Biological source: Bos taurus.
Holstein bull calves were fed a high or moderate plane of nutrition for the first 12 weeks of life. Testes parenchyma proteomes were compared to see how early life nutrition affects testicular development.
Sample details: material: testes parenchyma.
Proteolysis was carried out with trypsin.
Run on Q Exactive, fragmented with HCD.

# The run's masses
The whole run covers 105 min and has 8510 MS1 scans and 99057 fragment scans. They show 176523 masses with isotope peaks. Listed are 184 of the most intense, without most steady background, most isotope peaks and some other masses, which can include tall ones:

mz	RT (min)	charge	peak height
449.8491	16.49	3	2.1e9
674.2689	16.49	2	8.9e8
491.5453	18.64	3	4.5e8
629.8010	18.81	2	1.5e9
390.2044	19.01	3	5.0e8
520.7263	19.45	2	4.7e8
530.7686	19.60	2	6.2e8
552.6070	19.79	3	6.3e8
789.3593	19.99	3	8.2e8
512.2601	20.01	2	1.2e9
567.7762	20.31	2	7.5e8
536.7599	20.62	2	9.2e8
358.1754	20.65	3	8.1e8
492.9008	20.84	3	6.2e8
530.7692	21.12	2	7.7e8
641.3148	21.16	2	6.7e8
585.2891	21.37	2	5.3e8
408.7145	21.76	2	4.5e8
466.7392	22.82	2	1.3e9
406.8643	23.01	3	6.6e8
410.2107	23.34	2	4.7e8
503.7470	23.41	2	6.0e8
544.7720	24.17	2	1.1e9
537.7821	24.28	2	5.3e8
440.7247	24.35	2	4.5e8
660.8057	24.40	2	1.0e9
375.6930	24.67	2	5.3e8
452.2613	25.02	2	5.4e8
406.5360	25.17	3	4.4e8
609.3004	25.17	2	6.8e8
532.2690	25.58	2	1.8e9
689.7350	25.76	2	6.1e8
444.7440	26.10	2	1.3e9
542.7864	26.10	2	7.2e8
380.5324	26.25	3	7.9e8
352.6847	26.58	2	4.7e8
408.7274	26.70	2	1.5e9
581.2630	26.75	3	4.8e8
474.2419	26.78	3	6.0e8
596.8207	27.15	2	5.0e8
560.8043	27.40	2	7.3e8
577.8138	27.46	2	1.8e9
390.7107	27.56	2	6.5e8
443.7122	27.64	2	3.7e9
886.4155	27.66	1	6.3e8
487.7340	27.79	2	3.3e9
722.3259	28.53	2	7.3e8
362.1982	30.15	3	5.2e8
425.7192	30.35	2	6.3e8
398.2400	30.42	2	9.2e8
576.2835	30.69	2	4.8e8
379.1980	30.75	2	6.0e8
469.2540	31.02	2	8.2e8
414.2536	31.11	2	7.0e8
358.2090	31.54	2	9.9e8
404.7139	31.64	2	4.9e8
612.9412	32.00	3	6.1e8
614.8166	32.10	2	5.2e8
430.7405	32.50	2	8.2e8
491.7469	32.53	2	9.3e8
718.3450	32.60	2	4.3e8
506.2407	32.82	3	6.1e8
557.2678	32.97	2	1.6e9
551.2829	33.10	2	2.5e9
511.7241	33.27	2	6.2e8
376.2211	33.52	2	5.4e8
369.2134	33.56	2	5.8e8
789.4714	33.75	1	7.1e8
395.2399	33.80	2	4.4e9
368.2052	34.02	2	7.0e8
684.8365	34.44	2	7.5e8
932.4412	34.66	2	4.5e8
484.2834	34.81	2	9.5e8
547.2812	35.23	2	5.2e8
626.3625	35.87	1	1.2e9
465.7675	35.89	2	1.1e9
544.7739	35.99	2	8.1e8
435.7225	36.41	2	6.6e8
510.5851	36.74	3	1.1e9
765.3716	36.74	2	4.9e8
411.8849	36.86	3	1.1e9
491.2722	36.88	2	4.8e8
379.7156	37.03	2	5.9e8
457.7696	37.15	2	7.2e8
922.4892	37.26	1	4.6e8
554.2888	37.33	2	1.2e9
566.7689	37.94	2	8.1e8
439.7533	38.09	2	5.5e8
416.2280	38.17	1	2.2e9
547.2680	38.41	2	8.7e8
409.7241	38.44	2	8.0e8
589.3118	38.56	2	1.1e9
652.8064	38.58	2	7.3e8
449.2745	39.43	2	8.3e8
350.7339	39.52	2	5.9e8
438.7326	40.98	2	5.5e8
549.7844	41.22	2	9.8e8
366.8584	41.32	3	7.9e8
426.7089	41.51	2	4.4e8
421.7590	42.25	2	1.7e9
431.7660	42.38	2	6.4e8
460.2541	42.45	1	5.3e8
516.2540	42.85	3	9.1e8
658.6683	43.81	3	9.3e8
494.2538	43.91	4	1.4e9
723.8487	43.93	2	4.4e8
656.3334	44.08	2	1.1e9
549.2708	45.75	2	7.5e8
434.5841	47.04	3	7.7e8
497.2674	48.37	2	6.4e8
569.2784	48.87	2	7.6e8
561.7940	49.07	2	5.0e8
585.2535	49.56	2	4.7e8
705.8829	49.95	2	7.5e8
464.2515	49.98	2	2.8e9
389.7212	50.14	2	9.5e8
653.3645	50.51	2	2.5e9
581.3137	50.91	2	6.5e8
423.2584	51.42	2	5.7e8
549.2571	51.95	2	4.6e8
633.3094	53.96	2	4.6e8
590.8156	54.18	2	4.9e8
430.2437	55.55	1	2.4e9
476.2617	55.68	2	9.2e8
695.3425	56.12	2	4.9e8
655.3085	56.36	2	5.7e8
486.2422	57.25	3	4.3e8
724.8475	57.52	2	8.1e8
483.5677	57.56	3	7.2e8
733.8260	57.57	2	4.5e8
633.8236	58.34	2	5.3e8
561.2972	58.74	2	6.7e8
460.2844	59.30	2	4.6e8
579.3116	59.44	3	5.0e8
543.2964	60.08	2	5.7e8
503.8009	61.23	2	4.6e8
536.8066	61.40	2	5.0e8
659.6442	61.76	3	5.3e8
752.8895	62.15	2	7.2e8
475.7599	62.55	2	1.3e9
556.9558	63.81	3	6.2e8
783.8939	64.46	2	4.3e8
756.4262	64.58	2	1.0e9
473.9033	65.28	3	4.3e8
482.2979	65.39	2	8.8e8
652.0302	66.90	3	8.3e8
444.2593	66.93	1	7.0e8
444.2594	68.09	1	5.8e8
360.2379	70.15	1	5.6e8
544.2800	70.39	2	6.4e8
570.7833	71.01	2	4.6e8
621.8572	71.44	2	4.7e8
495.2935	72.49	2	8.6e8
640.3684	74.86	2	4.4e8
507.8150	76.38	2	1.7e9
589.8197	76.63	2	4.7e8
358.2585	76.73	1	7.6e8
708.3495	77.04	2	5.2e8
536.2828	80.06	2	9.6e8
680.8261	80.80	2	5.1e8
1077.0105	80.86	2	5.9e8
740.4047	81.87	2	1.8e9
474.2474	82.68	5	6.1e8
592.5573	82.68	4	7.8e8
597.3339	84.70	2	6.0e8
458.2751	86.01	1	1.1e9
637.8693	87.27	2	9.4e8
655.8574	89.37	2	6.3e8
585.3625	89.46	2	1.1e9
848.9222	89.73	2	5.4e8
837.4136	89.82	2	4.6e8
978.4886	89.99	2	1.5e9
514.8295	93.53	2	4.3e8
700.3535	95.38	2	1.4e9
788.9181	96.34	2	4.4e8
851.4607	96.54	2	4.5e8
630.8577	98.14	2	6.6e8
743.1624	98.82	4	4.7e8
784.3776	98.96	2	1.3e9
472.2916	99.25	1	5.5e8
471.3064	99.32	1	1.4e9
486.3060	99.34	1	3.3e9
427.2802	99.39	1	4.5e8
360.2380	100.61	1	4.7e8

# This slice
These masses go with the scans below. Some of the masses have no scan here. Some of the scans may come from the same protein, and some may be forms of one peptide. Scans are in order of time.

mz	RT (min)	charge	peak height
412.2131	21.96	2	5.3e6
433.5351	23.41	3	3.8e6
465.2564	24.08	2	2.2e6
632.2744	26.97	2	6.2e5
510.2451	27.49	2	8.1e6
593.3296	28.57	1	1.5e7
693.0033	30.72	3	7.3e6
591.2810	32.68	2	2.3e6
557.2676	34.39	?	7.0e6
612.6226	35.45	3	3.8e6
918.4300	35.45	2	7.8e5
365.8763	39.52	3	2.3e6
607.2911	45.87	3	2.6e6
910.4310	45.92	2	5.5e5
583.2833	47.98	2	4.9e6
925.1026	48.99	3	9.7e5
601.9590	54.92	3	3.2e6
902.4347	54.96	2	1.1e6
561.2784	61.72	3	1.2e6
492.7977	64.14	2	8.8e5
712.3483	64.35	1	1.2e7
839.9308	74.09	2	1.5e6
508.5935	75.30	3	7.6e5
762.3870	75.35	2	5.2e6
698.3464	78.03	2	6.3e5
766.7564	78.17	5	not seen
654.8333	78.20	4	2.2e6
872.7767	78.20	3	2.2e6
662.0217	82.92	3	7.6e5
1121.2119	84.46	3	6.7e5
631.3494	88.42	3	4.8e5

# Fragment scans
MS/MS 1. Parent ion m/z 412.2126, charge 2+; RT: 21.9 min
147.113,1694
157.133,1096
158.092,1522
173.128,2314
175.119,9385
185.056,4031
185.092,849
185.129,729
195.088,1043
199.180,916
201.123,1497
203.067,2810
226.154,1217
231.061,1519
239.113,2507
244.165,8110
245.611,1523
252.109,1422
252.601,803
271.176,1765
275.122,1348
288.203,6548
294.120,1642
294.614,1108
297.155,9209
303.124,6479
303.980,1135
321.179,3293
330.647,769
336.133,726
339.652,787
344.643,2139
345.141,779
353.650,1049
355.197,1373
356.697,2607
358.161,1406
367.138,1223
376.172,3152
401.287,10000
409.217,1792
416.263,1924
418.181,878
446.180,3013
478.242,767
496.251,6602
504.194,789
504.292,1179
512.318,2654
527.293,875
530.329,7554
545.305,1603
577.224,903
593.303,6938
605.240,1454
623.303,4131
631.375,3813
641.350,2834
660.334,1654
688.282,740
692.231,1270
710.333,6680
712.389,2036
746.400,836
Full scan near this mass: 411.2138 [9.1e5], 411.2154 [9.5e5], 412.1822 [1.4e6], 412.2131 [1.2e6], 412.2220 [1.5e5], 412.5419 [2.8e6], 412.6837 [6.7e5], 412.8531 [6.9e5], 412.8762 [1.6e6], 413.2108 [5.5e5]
Matches: {"LSSYEPK": "fairly high"}
Annotation: y1 at 147.113 | a2 at 173.128 | b2 at 201.123 | y2-H2O at 226.154 | y2 at 244.165 | y3-H2O at 355.197 | y5 at 623.303 | y6 at 710.333
Another precursor seems to contribute: C[+57.0215]REMDEQIR (3+, m/z 412.85): y1 at 175.119 | y2 at 288.203 | y3 at 416.263 | b3 at 446.180 | y4 at 545.305 | b4 at 577.224 | y5 at 660.334

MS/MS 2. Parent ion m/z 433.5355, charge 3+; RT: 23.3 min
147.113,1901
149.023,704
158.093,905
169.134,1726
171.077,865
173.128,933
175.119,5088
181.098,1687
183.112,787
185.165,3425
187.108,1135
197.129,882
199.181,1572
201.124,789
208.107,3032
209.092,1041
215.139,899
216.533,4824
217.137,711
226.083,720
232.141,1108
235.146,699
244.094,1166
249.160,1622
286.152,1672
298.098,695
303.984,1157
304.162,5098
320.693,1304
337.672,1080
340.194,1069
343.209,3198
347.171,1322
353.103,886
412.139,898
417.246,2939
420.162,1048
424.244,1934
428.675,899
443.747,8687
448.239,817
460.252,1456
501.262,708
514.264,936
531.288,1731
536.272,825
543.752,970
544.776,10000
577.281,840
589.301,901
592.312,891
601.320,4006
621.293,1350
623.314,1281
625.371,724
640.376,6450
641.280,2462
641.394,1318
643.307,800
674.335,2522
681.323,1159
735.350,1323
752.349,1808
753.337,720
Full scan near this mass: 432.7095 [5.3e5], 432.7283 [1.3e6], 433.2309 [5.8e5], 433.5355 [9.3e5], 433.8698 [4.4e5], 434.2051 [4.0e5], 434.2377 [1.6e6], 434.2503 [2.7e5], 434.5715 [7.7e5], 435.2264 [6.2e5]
Matches: {"NC[+57.0215]HLNENIER": "high"}
Annotation: y1-NH3 at 158.093 | y1 at 175.119 | y2-H2O at 286.152 | y2 at 304.162 | b3 at 412.139 | y3 at 417.246 | y4-NH3 at 514.264 | y4 at 531.288 | y5-NH3 at 643.307

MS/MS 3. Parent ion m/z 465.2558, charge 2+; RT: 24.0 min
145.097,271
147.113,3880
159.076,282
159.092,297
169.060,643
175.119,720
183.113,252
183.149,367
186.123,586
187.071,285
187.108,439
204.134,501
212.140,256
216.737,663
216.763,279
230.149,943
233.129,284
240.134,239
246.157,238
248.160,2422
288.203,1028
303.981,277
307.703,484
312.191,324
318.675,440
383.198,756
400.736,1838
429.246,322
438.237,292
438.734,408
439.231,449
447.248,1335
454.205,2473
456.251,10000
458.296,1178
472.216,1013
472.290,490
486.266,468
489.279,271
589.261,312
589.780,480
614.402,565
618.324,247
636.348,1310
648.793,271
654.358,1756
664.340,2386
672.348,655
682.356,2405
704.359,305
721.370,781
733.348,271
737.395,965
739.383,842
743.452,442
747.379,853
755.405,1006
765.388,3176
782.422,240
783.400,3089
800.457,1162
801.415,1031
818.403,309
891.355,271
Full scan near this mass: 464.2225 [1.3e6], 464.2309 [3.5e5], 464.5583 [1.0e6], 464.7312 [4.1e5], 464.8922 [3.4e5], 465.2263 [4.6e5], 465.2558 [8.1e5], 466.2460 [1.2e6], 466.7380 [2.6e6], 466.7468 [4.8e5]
Matches: unknown

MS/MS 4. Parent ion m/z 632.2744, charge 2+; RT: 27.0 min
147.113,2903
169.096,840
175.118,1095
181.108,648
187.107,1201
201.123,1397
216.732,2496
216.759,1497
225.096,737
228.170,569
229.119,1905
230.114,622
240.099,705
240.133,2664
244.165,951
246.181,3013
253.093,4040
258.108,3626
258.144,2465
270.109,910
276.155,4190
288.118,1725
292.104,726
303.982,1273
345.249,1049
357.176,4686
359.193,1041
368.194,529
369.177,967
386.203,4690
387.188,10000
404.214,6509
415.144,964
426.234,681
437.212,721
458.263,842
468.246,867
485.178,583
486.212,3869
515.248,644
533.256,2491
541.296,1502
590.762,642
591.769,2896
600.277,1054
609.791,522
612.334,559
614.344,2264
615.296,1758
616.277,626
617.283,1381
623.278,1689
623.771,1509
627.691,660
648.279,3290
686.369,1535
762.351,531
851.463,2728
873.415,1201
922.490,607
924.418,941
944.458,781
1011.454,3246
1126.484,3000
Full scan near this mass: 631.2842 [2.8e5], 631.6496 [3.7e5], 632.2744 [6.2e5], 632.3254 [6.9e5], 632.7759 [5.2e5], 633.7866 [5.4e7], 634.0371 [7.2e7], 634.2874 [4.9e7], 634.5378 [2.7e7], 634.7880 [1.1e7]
Matches: {"HDSYIPC[+57.0215]SER": "high"}
Annotation: y1 at 175.118 | a2 at 225.096 | b2 at 253.093 | b4-H2O at 485.178 | b5 at 616.277 | prec-H2O^2 at 623.278 | prec-NH3^2 at 623.771 | y5 at 648.279 | y7 at 924.418 | y8 at 1011.454 | y9 at 1126.484

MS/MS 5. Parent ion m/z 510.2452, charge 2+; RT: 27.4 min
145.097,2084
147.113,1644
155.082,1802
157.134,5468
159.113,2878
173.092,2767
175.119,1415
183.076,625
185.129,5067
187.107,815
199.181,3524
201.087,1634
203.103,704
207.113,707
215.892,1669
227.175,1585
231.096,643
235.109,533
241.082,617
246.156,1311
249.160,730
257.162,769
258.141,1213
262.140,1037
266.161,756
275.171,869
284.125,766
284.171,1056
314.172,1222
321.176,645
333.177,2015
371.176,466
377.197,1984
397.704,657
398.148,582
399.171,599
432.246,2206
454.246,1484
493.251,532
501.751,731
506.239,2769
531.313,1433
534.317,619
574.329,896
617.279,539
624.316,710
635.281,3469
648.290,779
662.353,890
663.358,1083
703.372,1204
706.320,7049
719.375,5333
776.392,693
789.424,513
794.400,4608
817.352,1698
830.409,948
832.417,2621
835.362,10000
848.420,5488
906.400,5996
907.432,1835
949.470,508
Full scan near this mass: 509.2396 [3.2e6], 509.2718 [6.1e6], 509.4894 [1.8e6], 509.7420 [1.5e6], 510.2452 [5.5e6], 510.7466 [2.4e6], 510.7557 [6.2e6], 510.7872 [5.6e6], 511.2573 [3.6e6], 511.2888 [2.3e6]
Matches: {"LAEAEEMAR": "high"}
Annotation: a2 at 157.134 | y1 at 175.119 | AE-H2O internal at 183.076 | b2 at 185.129 | AE internal at 201.087 | y2 at 246.156 | b3 at 314.172 | y3 at 377.197 | y4 at 506.239 | y5 at 635.281 | y6 at 706.320 | y7-H2O at 817.352 | y7 at 835.362 | y8 at 906.400
Another precursor seems to contribute: ATEGMVVADK (2+, m/z 510.75): y1 at 147.113 | b2 at 173.092 | y2 at 262.140 | y3 at 333.177 | y4 at 432.246 | y5 at 531.313 | y6 at 662.353 | y7 at 719.375 | y8 at 848.420 | y9 at 949.470

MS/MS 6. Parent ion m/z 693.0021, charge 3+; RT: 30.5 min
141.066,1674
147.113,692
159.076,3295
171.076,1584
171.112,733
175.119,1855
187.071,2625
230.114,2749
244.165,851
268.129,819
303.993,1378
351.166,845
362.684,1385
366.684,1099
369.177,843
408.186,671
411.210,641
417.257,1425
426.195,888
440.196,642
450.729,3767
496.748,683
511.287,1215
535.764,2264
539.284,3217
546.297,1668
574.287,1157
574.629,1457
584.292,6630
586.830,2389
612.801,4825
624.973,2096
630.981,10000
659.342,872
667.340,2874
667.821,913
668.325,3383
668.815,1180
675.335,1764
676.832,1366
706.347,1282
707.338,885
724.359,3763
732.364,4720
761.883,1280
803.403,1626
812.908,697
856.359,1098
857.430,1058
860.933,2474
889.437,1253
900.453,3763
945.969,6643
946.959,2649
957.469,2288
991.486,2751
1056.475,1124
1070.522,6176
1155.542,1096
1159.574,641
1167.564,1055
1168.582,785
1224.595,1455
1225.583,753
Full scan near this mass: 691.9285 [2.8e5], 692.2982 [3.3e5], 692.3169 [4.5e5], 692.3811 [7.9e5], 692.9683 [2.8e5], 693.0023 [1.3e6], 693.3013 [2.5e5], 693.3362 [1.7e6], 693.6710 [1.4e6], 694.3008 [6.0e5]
Matches: unknown

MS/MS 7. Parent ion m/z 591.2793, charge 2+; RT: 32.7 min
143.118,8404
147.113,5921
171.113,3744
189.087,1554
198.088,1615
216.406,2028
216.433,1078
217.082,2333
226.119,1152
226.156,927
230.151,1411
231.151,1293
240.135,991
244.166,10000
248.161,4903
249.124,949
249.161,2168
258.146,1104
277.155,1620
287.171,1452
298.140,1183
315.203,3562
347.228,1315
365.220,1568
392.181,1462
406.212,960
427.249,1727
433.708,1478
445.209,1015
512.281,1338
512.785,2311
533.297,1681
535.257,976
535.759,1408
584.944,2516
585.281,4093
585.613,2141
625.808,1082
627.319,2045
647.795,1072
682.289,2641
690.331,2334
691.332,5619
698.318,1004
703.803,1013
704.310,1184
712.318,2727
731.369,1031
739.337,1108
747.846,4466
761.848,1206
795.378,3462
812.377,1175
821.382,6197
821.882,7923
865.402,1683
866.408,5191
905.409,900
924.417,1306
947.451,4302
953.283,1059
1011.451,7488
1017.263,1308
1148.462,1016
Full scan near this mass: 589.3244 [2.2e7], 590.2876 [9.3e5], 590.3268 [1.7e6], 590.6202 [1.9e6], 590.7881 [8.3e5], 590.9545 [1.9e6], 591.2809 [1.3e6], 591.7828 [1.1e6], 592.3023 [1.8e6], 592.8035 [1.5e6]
Matches: {"AVSEIM[+15.9949]EMQK": "high"}
Annotation: a2 at 143.118 | y1 at 147.113 | b2 at 171.113 | a3 at 230.151 | b3-H2O at 240.135 | b3 at 258.146 | y3 at 406.212 | y4 at 535.257 | y5 at 682.289 | y6 at 795.378 | y7 at 924.417 | y8-CH4SO at 947.451 | y8 at 1011.451

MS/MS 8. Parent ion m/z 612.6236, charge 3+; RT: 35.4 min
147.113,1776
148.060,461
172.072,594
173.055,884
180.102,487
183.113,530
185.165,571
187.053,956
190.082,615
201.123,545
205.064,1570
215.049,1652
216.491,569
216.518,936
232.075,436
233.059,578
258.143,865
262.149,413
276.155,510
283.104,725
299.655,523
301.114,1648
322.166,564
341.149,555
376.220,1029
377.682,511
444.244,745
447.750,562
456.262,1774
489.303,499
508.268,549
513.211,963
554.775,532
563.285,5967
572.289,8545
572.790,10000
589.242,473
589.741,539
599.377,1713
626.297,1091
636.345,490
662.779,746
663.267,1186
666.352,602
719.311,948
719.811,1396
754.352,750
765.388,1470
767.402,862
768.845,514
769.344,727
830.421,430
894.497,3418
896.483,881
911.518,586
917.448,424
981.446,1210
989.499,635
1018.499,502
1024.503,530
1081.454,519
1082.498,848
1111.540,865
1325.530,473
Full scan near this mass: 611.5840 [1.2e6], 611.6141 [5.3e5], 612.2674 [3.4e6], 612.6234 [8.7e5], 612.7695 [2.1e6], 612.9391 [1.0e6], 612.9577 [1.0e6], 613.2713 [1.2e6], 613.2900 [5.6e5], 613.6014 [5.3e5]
Matches: {"IM[+15.9949]HDIQTSEEM[+15.9949]LTQK": "high"}
Annotation: y1 at 147.113 | y3-NH3^2 at 180.102 | y2-NH3 at 258.143 | y3 at 376.220 | b6^2 at 377.682 | y4 at 489.303 | b4 at 513.211 | b5 at 626.297 | y5 at 636.345 | b6 at 754.352 | y6 at 765.388 | y7-CH4SO at 830.421 | y8 at 981.446 | y9-CH4SO at 1018.499 | y9 at 1082.498

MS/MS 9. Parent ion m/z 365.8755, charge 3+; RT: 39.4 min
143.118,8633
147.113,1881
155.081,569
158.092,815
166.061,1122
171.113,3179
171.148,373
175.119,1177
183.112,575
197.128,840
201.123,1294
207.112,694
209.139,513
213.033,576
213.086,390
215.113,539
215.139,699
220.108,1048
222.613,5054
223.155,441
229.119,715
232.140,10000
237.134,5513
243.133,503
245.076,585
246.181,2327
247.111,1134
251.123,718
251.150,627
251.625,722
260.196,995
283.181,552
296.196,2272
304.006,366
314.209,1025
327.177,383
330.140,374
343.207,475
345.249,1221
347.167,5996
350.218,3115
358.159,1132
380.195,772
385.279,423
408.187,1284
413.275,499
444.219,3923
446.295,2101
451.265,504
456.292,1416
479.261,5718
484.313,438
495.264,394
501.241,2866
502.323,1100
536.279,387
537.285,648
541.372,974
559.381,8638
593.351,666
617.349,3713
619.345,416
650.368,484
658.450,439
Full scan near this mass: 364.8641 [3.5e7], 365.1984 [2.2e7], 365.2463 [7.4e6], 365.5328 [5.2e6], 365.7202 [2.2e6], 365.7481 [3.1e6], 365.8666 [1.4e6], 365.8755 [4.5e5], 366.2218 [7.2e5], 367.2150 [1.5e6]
Matches: {"LHEVEDLIK": "low", "TVLVYSDGLK as its M+1 isotope": "very low"}
Annotation (first sequence): y1 at 147.113 | a2 at 223.155 | b2 at 251.150 | y2 at 260.196 | b3 at 380.195 | a4 at 451.265 | b4 at 479.261 | y5 at 617.349
Another precursor seems to contribute: VHIEIGPDGR (3+, m/z 364.86): y1 at 175.119 | y2 at 232.140 | b2 at 237.134 | y3 at 347.167 | b3 at 350.218 | y4 at 444.219 | y5 at 501.241

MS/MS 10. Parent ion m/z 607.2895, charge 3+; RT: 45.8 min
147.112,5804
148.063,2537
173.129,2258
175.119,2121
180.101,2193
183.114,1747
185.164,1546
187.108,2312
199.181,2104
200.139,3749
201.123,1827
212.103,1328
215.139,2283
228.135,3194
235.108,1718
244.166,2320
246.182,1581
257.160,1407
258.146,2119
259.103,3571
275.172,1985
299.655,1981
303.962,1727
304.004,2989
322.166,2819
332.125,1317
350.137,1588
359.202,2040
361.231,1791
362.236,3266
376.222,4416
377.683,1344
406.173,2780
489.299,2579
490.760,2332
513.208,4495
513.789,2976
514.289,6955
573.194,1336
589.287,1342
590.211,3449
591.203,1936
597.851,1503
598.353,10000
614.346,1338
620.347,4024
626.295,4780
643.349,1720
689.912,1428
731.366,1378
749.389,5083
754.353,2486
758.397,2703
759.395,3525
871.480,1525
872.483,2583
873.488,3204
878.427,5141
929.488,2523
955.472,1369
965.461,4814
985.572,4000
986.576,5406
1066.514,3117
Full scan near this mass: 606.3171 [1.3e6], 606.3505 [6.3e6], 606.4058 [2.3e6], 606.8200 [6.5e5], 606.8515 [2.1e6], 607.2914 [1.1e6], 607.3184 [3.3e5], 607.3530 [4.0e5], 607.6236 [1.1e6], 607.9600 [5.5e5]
Compared with scan 8, the neutral mass is about 16.00 Da lighter. Shared peaks include scan 8's b4, b5, b6, b6^2, y1, y3 and y4. Shifted by that mass: scan 8's y5 to 620.347, y6 to 749.389, y8 to 965.461, y9 to 1066.514.
Matches: {"IM[+15.9949]HDIQTSEEMLTQK": "high"}
Annotation: y1 at 147.112 | y3-NH3^2 at 180.101 | y2-H2O at 257.160 | y2-NH3 at 258.146 | y2 at 275.172 | y3 at 376.222 | b6^2 at 377.683 | y4 at 489.299 | b4 at 513.208 | y5 at 620.347 | b5 at 626.295 | y6-H2O at 731.366 | y6 at 749.389 | b6 at 754.353 | y7 at 878.427 | y8 at 965.461 | y9 at 1066.514

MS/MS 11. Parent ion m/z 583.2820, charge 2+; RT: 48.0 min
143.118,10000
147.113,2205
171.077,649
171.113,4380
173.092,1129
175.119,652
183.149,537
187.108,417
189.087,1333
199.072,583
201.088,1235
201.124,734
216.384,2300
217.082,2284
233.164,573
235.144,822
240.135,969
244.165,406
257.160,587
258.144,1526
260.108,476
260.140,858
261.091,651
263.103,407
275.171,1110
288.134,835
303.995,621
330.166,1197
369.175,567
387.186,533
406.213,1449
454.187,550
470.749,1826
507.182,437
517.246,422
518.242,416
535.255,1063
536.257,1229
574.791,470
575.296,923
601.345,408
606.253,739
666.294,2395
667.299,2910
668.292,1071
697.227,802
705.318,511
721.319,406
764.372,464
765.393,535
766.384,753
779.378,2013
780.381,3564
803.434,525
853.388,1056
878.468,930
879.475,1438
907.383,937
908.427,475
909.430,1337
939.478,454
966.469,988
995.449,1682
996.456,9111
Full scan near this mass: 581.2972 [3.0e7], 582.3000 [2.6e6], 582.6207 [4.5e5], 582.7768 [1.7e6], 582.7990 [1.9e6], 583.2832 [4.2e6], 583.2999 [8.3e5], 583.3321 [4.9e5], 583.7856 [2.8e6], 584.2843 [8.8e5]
Compared with scan 7, the neutral mass is about 15.99 Da lighter. The peaks in common include that scan's b2, b3, y1, y3 and y4. Moved by the same mass: scan 7's y5 to 666.294, y6 to 779.378, y7 to 908.427, y8 to 995.449.
Matches: {"AVSEIMEMQK": "high"}
Annotation: a2 at 143.118 | y1 at 147.113 | b2 at 171.113 | b3-H2O at 240.135 | y2-H2O at 257.160 | b3 at 258.144 | y2 at 275.171 | SEI internal at 330.166 | b4-H2O at 369.175 | b4 at 387.186 | y3 at 406.213 | y4-H2O at 517.246 | y4 at 535.255 | y5 at 666.294 | y6 at 779.378 | y7 at 908.427 | y8 at 995.449

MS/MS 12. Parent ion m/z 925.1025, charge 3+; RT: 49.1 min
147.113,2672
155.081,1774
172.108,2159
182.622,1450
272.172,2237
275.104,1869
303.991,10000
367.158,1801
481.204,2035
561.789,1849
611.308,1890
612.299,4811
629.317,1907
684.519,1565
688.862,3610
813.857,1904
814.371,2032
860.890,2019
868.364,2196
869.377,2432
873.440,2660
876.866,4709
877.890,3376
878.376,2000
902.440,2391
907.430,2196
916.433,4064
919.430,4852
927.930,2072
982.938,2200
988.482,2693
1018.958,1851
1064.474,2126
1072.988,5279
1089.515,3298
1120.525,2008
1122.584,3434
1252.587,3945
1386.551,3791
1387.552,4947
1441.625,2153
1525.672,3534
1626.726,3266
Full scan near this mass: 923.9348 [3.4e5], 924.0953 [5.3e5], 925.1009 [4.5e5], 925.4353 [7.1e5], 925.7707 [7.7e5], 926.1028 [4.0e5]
Matches: {"QATTNIYQVQTGSEYTDTSNHSSLK": "fairly high"}
Annotation: y1 at 147.113 | a2 at 172.108 | b6-H2O at 611.308 | b6-NH3 at 612.299 | b6 at 629.317 | y15^2 at 813.857 | y16-NH3^2 at 869.377 | y8 at 873.440 | y16^2 at 877.890 | b8-H2O at 902.440 | prec-NH3^3 at 919.430 | y18-NH3^2 at 982.938 | y9 at 988.482 | y19-NH3^2 at 1064.474 | y19^2 at 1072.988 | y10 at 1089.515 | y20-H2O^2 at 1120.525 | y11 at 1252.587 | y14 at 1525.672 | y15 at 1626.726

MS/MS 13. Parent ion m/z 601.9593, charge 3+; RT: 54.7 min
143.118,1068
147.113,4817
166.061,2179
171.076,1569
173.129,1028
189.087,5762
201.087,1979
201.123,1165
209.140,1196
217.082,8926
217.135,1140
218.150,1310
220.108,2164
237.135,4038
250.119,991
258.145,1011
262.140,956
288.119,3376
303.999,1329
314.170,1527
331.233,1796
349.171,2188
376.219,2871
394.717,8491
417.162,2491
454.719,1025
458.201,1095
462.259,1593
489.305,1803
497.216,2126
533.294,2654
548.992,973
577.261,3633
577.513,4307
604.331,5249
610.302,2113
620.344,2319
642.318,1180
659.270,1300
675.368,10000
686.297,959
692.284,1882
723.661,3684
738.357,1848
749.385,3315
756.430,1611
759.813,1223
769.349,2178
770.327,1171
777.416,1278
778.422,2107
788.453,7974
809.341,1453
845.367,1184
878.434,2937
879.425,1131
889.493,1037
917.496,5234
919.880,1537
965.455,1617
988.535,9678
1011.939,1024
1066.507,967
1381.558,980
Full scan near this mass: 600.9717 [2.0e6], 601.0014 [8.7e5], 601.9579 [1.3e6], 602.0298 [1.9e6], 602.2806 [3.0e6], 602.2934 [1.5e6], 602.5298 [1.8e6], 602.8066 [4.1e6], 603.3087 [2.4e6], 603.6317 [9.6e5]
Relative to scan 10, this peptide measures about 15.99 Da lighter. Shared peaks include scan 10's y1, y3, y4, y5, y6, y7, y8 and y9. Moved by the same mass: that scan's b4 to 497.216, b5 to 610.302, b6 to 738.357.
Matches: {"IMHDIQTSEEMLTQK": "high"}
Annotation: y1 at 147.113 | a2 at 217.135 | y2-NH3 at 258.145 | y3 at 376.219 | b8-H2O^2 at 454.719 | y4 at 489.305 | b4 at 497.216 | b5 at 610.302 | y5 at 620.344 | b6 at 738.357 | y6 at 749.385 | y7 at 878.434 | y8 at 965.455 | y9 at 1066.507
Another precursor seems to contribute: SEAELAAALSDK (2+, m/z 602.81): b2 at 217.082 | y2 at 262.140 | b3 at 288.119 | y3 at 349.171 | b4 at 417.162 | y4 at 462.259 | y5 at 533.294 | y6 at 604.331 | y7 at 675.368 | y8 at 788.453 | y9 at 917.496 | y10 at 988.535

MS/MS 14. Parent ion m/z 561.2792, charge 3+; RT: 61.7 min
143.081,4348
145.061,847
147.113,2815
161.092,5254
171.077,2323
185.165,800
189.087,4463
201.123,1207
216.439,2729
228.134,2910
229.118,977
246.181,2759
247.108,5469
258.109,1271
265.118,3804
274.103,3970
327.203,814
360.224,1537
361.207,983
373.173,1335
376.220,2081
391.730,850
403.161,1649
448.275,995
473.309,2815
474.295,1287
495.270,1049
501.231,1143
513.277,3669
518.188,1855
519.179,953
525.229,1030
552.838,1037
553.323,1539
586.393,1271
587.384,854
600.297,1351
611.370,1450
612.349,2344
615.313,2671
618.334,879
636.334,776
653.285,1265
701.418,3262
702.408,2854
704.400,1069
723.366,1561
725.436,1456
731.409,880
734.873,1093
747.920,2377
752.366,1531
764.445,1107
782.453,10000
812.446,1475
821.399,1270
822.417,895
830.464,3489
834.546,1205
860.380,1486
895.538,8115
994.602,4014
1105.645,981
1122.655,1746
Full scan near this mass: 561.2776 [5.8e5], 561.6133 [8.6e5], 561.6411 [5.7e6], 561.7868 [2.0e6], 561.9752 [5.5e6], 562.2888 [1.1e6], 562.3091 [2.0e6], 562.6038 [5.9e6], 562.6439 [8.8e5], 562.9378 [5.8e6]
Matches: {"RSLEEMNVNTDVFK": "fairly high"}
Annotation: y1 at 147.113 | y3-NH3 at 376.220 | b5 at 615.313 | y6 at 723.366 | b7 at 860.380

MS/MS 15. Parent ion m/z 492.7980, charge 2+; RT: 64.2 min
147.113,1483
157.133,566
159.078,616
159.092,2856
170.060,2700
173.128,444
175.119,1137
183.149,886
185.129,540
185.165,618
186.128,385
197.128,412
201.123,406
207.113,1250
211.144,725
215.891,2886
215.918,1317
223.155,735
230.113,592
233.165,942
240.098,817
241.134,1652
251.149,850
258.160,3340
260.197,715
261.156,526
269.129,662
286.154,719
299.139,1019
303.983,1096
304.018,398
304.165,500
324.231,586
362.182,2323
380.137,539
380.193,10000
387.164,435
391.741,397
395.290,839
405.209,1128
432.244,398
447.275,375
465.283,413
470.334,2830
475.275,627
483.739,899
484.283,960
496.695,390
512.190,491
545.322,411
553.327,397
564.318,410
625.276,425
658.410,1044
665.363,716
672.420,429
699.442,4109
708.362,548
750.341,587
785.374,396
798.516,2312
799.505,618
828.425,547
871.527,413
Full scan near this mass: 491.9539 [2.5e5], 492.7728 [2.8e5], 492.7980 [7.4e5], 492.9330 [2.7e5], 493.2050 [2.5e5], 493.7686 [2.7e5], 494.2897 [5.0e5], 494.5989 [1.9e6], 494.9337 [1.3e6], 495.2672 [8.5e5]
Matches: {"WVTQPLLK": "high"}
Annotation: y1 at 147.113 | immonium W at 159.092 | a2 at 258.160 | y2 at 260.197 | b2 at 286.154 | PLL internal at 324.231 | y4 at 470.334 | prec-NH3^2 at 484.283 | y6 at 699.442 | b6-NH3 at 708.362 | y7 at 798.516

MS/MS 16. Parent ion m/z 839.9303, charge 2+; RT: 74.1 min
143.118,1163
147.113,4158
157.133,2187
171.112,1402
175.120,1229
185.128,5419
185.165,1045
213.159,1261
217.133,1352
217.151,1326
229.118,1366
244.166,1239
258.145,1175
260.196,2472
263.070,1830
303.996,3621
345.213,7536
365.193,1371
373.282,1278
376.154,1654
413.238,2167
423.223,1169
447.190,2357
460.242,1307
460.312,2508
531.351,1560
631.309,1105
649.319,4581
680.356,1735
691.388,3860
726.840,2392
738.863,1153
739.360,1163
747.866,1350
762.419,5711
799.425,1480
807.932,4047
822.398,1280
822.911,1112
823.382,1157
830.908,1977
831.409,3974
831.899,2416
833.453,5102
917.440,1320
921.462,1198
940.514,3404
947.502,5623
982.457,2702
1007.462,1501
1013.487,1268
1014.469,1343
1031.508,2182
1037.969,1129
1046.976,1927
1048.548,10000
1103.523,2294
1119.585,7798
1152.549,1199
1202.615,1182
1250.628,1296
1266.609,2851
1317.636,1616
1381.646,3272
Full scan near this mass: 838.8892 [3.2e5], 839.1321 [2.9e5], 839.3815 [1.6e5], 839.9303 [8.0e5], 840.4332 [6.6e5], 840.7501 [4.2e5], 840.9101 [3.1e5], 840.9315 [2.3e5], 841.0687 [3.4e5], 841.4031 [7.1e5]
Matches: {"LALDM[+15.9949]ATNAAC[+57.0215]ASLLK": "high"}
Annotation: y1 at 147.113 | a2 at 157.133 | b2 at 185.128 | LD internal at 229.118 | y2 at 260.196 | DM[+15.9949] internal at 263.070 | y3 at 373.282 | LDM[+15.9949] internal at 376.154 | b4 at 413.238 | ALDM[+15.9949] internal at 447.190 | y4 at 460.312 | y5 at 531.351 | b6 at 631.309 | y6 at 691.388 | y14-H2O^2 at 738.863 | y14-NH3^2 at 739.360 | y14^2 at 747.866 | y7 at 762.419 | prec-CH4SO^2 at 807.932 | prec-NH3^2 at 831.409 | y8 at 833.453 | b9 at 917.440 | y9 at 947.502 | y10-NH3 at 1031.508 | y10 at 1048.548 | y11 at 1119.585 | y12-CH4SO at 1202.615 | y12 at 1266.609 | y13 at 1381.646

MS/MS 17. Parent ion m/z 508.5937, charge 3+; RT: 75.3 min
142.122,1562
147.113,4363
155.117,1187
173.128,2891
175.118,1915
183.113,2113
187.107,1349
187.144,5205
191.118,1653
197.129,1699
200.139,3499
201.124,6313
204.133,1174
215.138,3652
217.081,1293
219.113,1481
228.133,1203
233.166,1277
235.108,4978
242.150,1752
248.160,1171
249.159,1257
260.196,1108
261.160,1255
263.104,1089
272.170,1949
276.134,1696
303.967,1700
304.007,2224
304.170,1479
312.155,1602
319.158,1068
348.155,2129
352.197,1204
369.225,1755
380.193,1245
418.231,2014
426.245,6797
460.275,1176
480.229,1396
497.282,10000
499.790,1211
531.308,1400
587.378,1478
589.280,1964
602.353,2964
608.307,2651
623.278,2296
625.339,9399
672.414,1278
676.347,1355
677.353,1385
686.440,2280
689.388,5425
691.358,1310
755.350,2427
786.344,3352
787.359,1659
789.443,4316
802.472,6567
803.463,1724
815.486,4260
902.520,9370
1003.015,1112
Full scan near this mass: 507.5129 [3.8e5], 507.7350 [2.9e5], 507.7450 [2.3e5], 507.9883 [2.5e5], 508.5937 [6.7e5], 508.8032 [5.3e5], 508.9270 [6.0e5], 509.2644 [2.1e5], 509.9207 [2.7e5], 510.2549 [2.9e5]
Matches: {"FAEFQYLQAGPPR": "high"}
Annotation: y1 at 175.118 | a2 at 191.118 | b2 at 219.113 | y2 at 272.170 | b3 at 348.155 | y3-NH3 at 352.197 | y3 at 369.225 | y4 at 426.245 | y5 at 497.282 | y6-NH3 at 608.307 | b5 at 623.278 | y6 at 625.339 | b6 at 786.344
Another precursor seems to contribute: ISEVVDLLK (2+, m/z 508.31): y1 at 147.113 | b2 at 201.124 | y2 at 260.196 | y5 at 587.378 | y6 at 686.440 | y7 at 815.486 | y8 at 902.520

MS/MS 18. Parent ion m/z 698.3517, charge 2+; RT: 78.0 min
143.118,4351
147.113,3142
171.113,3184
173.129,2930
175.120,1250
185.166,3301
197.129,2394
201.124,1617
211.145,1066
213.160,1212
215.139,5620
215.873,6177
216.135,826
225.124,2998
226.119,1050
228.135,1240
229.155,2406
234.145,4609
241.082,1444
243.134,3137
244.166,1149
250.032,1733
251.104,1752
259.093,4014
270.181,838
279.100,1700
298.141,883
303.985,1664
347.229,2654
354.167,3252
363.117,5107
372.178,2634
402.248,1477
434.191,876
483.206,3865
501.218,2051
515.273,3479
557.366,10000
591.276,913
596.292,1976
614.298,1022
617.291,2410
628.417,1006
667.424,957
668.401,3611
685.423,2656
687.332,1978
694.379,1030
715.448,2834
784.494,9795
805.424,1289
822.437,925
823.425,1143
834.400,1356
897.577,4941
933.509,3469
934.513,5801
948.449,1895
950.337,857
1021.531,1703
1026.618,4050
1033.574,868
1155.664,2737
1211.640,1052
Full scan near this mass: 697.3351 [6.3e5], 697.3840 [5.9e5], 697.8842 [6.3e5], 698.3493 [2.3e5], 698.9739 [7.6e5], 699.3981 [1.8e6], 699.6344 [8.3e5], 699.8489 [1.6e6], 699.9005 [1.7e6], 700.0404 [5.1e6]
Matches: unknown

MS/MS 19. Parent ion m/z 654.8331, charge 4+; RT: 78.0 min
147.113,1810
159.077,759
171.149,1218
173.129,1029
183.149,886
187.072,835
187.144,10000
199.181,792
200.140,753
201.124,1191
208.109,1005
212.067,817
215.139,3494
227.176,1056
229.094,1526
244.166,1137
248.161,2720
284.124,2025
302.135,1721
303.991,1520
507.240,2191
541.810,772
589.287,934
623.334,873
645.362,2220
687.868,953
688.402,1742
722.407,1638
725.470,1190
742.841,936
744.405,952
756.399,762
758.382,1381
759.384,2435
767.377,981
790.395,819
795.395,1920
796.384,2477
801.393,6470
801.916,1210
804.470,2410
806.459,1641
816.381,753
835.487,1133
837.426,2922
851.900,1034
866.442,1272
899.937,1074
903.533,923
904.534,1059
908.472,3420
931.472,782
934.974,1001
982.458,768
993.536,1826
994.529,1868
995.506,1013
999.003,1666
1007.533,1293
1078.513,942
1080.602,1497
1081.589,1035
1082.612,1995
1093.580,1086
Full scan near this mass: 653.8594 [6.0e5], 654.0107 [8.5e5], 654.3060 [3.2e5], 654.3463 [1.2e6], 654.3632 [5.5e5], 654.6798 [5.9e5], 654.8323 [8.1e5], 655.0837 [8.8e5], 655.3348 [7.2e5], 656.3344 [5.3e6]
Matches: {"TIQRQEEEDLLRVEEQLGSDTK": "high"}
Annotation: y1 at 147.113 | a2 at 187.144 | b2 at 215.139 | y2 at 248.161 | y5 at 507.240 | y12^2 at 687.868 | y13^2 at 744.405 | b6 at 756.399 | b20^3 at 790.395 | y20^3 at 801.393 | y14^2 at 801.916 | y15^2 at 866.442 | b15^2 at 934.974 | b16^2 at 999.003

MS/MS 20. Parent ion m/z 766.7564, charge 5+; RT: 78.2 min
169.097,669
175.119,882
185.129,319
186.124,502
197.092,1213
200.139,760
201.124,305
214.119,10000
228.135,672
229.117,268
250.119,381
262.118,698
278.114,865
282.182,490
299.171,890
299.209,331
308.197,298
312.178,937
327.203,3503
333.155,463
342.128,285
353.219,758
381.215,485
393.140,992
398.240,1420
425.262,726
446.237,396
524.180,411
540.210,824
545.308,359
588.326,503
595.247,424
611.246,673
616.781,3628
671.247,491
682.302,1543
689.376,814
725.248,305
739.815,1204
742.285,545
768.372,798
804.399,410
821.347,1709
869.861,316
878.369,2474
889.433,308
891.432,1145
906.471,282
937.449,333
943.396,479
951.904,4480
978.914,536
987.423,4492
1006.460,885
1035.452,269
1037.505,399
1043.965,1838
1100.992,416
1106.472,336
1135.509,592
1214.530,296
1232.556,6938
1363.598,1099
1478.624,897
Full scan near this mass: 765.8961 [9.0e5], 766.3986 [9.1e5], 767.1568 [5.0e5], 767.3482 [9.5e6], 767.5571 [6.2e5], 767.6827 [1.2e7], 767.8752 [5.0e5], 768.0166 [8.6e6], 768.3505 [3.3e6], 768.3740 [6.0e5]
Matches: unassigned

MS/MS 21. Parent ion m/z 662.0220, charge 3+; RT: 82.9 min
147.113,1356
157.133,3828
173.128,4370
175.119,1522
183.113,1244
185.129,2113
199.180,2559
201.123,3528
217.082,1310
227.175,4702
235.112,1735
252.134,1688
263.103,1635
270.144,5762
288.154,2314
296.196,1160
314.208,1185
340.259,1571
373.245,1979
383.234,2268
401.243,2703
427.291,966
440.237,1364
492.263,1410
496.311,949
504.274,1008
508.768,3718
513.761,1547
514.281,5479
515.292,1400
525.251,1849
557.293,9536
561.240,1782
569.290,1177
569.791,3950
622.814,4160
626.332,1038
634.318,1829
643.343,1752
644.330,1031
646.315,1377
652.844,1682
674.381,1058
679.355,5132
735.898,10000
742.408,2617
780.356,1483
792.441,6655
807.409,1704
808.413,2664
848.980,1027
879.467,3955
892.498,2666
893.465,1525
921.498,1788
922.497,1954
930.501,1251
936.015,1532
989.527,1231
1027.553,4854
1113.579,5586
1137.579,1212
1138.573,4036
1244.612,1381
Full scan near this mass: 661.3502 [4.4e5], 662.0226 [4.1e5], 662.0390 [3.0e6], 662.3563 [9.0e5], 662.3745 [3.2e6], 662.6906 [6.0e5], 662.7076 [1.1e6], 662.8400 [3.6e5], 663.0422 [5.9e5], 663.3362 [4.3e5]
Matches: {"FAAAN[+0.9840]GIPTIPGQQLVTER": "medium"}
Annotation: y1 at 175.119 | y4 at 504.274 | y9^2 at 514.281 | b7 at 646.315 | y8 at 930.501 | y9 at 1027.553

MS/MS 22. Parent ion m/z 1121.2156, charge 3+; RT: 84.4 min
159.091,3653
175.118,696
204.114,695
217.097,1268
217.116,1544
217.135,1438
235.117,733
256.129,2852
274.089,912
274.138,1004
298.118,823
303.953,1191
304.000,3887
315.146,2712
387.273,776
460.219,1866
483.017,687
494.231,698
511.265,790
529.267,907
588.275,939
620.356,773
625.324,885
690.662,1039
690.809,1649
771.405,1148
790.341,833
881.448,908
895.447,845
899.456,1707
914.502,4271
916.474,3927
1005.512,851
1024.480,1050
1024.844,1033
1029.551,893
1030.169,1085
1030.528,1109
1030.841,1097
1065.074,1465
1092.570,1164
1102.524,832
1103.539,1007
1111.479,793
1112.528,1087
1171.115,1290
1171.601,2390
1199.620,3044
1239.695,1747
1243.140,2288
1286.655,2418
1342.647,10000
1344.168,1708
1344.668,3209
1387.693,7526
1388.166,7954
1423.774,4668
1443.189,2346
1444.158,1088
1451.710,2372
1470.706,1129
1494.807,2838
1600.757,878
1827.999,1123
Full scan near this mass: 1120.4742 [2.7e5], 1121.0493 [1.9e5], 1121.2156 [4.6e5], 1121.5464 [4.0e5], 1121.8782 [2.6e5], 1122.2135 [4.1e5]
Matches: {"SSVWQSDSSGPDTAEPHVAPSPILPSTEDVIR": "high"}
Annotation: immonium W at 159.091 | y1 at 175.118 | PH internal at 235.117 | b3-H2O at 256.129 | b3 at 274.138 | WQ internal at 315.146 | y3 at 387.273 | b4 at 460.219 | b5 at 588.275 | y11^2 at 620.356 | b7 at 790.341 | y8-NH3 at 899.456 | y17^2 at 914.502 | y8 at 916.474 | y9 at 1029.551 | y29^3 at 1030.169 | y20^2 at 1065.074 | y22^2 at 1171.115 | y23^2 at 1199.620 | y11 at 1239.695 | y24^2 at 1243.140 | y25^2 at 1286.655 | y26^2 at 1344.168 | y26^2 isotope at 1344.668 | y27^2 at 1387.693 | y13 at 1423.774 | y28-NH3^2 at 1443.189 | y28^2 at 1451.710 | y14 at 1494.807 | y17 at 1827.999

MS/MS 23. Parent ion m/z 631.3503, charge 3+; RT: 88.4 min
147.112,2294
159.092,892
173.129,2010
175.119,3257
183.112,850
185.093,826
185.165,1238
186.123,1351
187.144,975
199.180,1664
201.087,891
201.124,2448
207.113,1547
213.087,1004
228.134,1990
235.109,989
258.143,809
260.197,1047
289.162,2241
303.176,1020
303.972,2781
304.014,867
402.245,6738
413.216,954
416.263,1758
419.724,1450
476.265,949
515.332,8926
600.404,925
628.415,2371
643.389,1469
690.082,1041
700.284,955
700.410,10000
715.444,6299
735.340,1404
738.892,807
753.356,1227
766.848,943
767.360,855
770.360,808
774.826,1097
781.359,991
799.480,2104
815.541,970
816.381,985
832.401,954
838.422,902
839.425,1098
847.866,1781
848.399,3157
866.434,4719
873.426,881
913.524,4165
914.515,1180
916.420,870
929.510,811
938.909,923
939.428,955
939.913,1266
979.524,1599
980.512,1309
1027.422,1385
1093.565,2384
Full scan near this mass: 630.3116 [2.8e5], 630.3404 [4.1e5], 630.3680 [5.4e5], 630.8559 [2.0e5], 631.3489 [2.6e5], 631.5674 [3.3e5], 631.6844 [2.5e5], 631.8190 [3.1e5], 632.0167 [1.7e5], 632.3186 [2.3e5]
Matches: {"GLVSHN[+0.9840]GSLINVGNLLQR": "fairly high"}
Annotation: y1 at 175.119 | GSL internal at 258.143 | y2 at 303.176 | y3 at 416.263 | b5-H2O at 476.265 | y5 at 643.389 | y6 at 700.410 | b8-H2O at 735.340 | b15^2 at 738.892 | b8 at 753.356 | y7 at 799.480 | b9 at 866.434 | y8 at 913.524 | b10 at 979.524 | b11 at 1093.565

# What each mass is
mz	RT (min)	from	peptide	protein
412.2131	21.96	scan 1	LSSYEPK	IKBIP
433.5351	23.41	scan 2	NC[+57.0215]HLNENIER	IDI1
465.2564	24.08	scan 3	unassigned	-
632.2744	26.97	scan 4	HDSYIPC[+57.0215]SER	GIT2
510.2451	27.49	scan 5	LAEAEEMAR	CCAR2
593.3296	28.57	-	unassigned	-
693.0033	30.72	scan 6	unassigned	-
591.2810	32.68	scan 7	AVSEIM[+15.9949]EMQK	IKBIP
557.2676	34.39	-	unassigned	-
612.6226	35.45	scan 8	IM[+15.9949]HDIQTSEEM[+15.9949]LTQK	IKBIP
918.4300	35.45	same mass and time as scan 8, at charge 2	IM[+15.9949]HDIQTSEEM[+15.9949]LTQK	IKBIP
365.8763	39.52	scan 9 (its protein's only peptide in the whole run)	LHEVEDLIK (only a guess)	PBLD, if the peptide is right (rests on one peptide)
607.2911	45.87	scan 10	IM[+15.9949]HDIQTSEEMLTQK	IKBIP
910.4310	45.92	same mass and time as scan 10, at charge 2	IM[+15.9949]HDIQTSEEMLTQK	IKBIP
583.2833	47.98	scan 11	AVSEIMEMQK	IKBIP
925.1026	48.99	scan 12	QATTNIYQVQTGSEYTDTSNHSSLK	GIT2
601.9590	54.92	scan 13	IMHDIQTSEEMLTQK	IKBIP
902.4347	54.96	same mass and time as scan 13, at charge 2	IMHDIQTSEEMLTQK	IKBIP
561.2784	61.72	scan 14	RSLEEMNVNTDVFK	IKBIP
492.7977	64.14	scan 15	WVTQPLLK	MSH3
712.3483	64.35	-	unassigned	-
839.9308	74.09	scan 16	LALDM[+15.9949]ATNAAC[+57.0215]ASLLK	OSTF1
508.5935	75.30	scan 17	FAEFQYLQAGPPR	CCAR2
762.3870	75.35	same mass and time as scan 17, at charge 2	FAEFQYLQAGPPR	CCAR2
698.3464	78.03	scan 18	unassigned	-
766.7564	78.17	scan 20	unassigned	-
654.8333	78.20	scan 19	TIQRQEEEDLLRVEEQLGSDTK	IKBIP
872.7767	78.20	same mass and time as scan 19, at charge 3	TIQRQEEEDLLRVEEQLGSDTK	IKBIP
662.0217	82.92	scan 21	FAAAN[+0.9840]GIPTIPGQQLVTER (uncertain)	ASRGL1, if the peptide is right
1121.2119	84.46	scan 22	SSVWQSDSSGPDTAEPHVAPSPILPSTEDVIR	GIT2
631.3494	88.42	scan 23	GLVSHN[+0.9840]GSLINVGNLLQR	CCAR2

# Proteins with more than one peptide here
- Scans 1, 7, 8, 10, 11, 13, 14 and 19: 5 peptides of IKBKB interacting protein (IKBIP, A0AAA9RXF3). These scans cover residues 148-162, 179-192, 233-254, 277-283 and 332-341 of its 395 residues.
- Scans 4, 12 and 22: 3 peptides of GIT ArfGAP 2 (GIT2, E1BI41). These scans cover residues 478-502, 614-645 and 666-675 of its 759 residues.
- Scans 5, 17 and 23: 3 peptides of Cell cycle and apoptosis regulator 2 (CCAR2, A0AAA9T525). These scans cover residues 405-417, 824-841 and 891-899 of its 946 residues.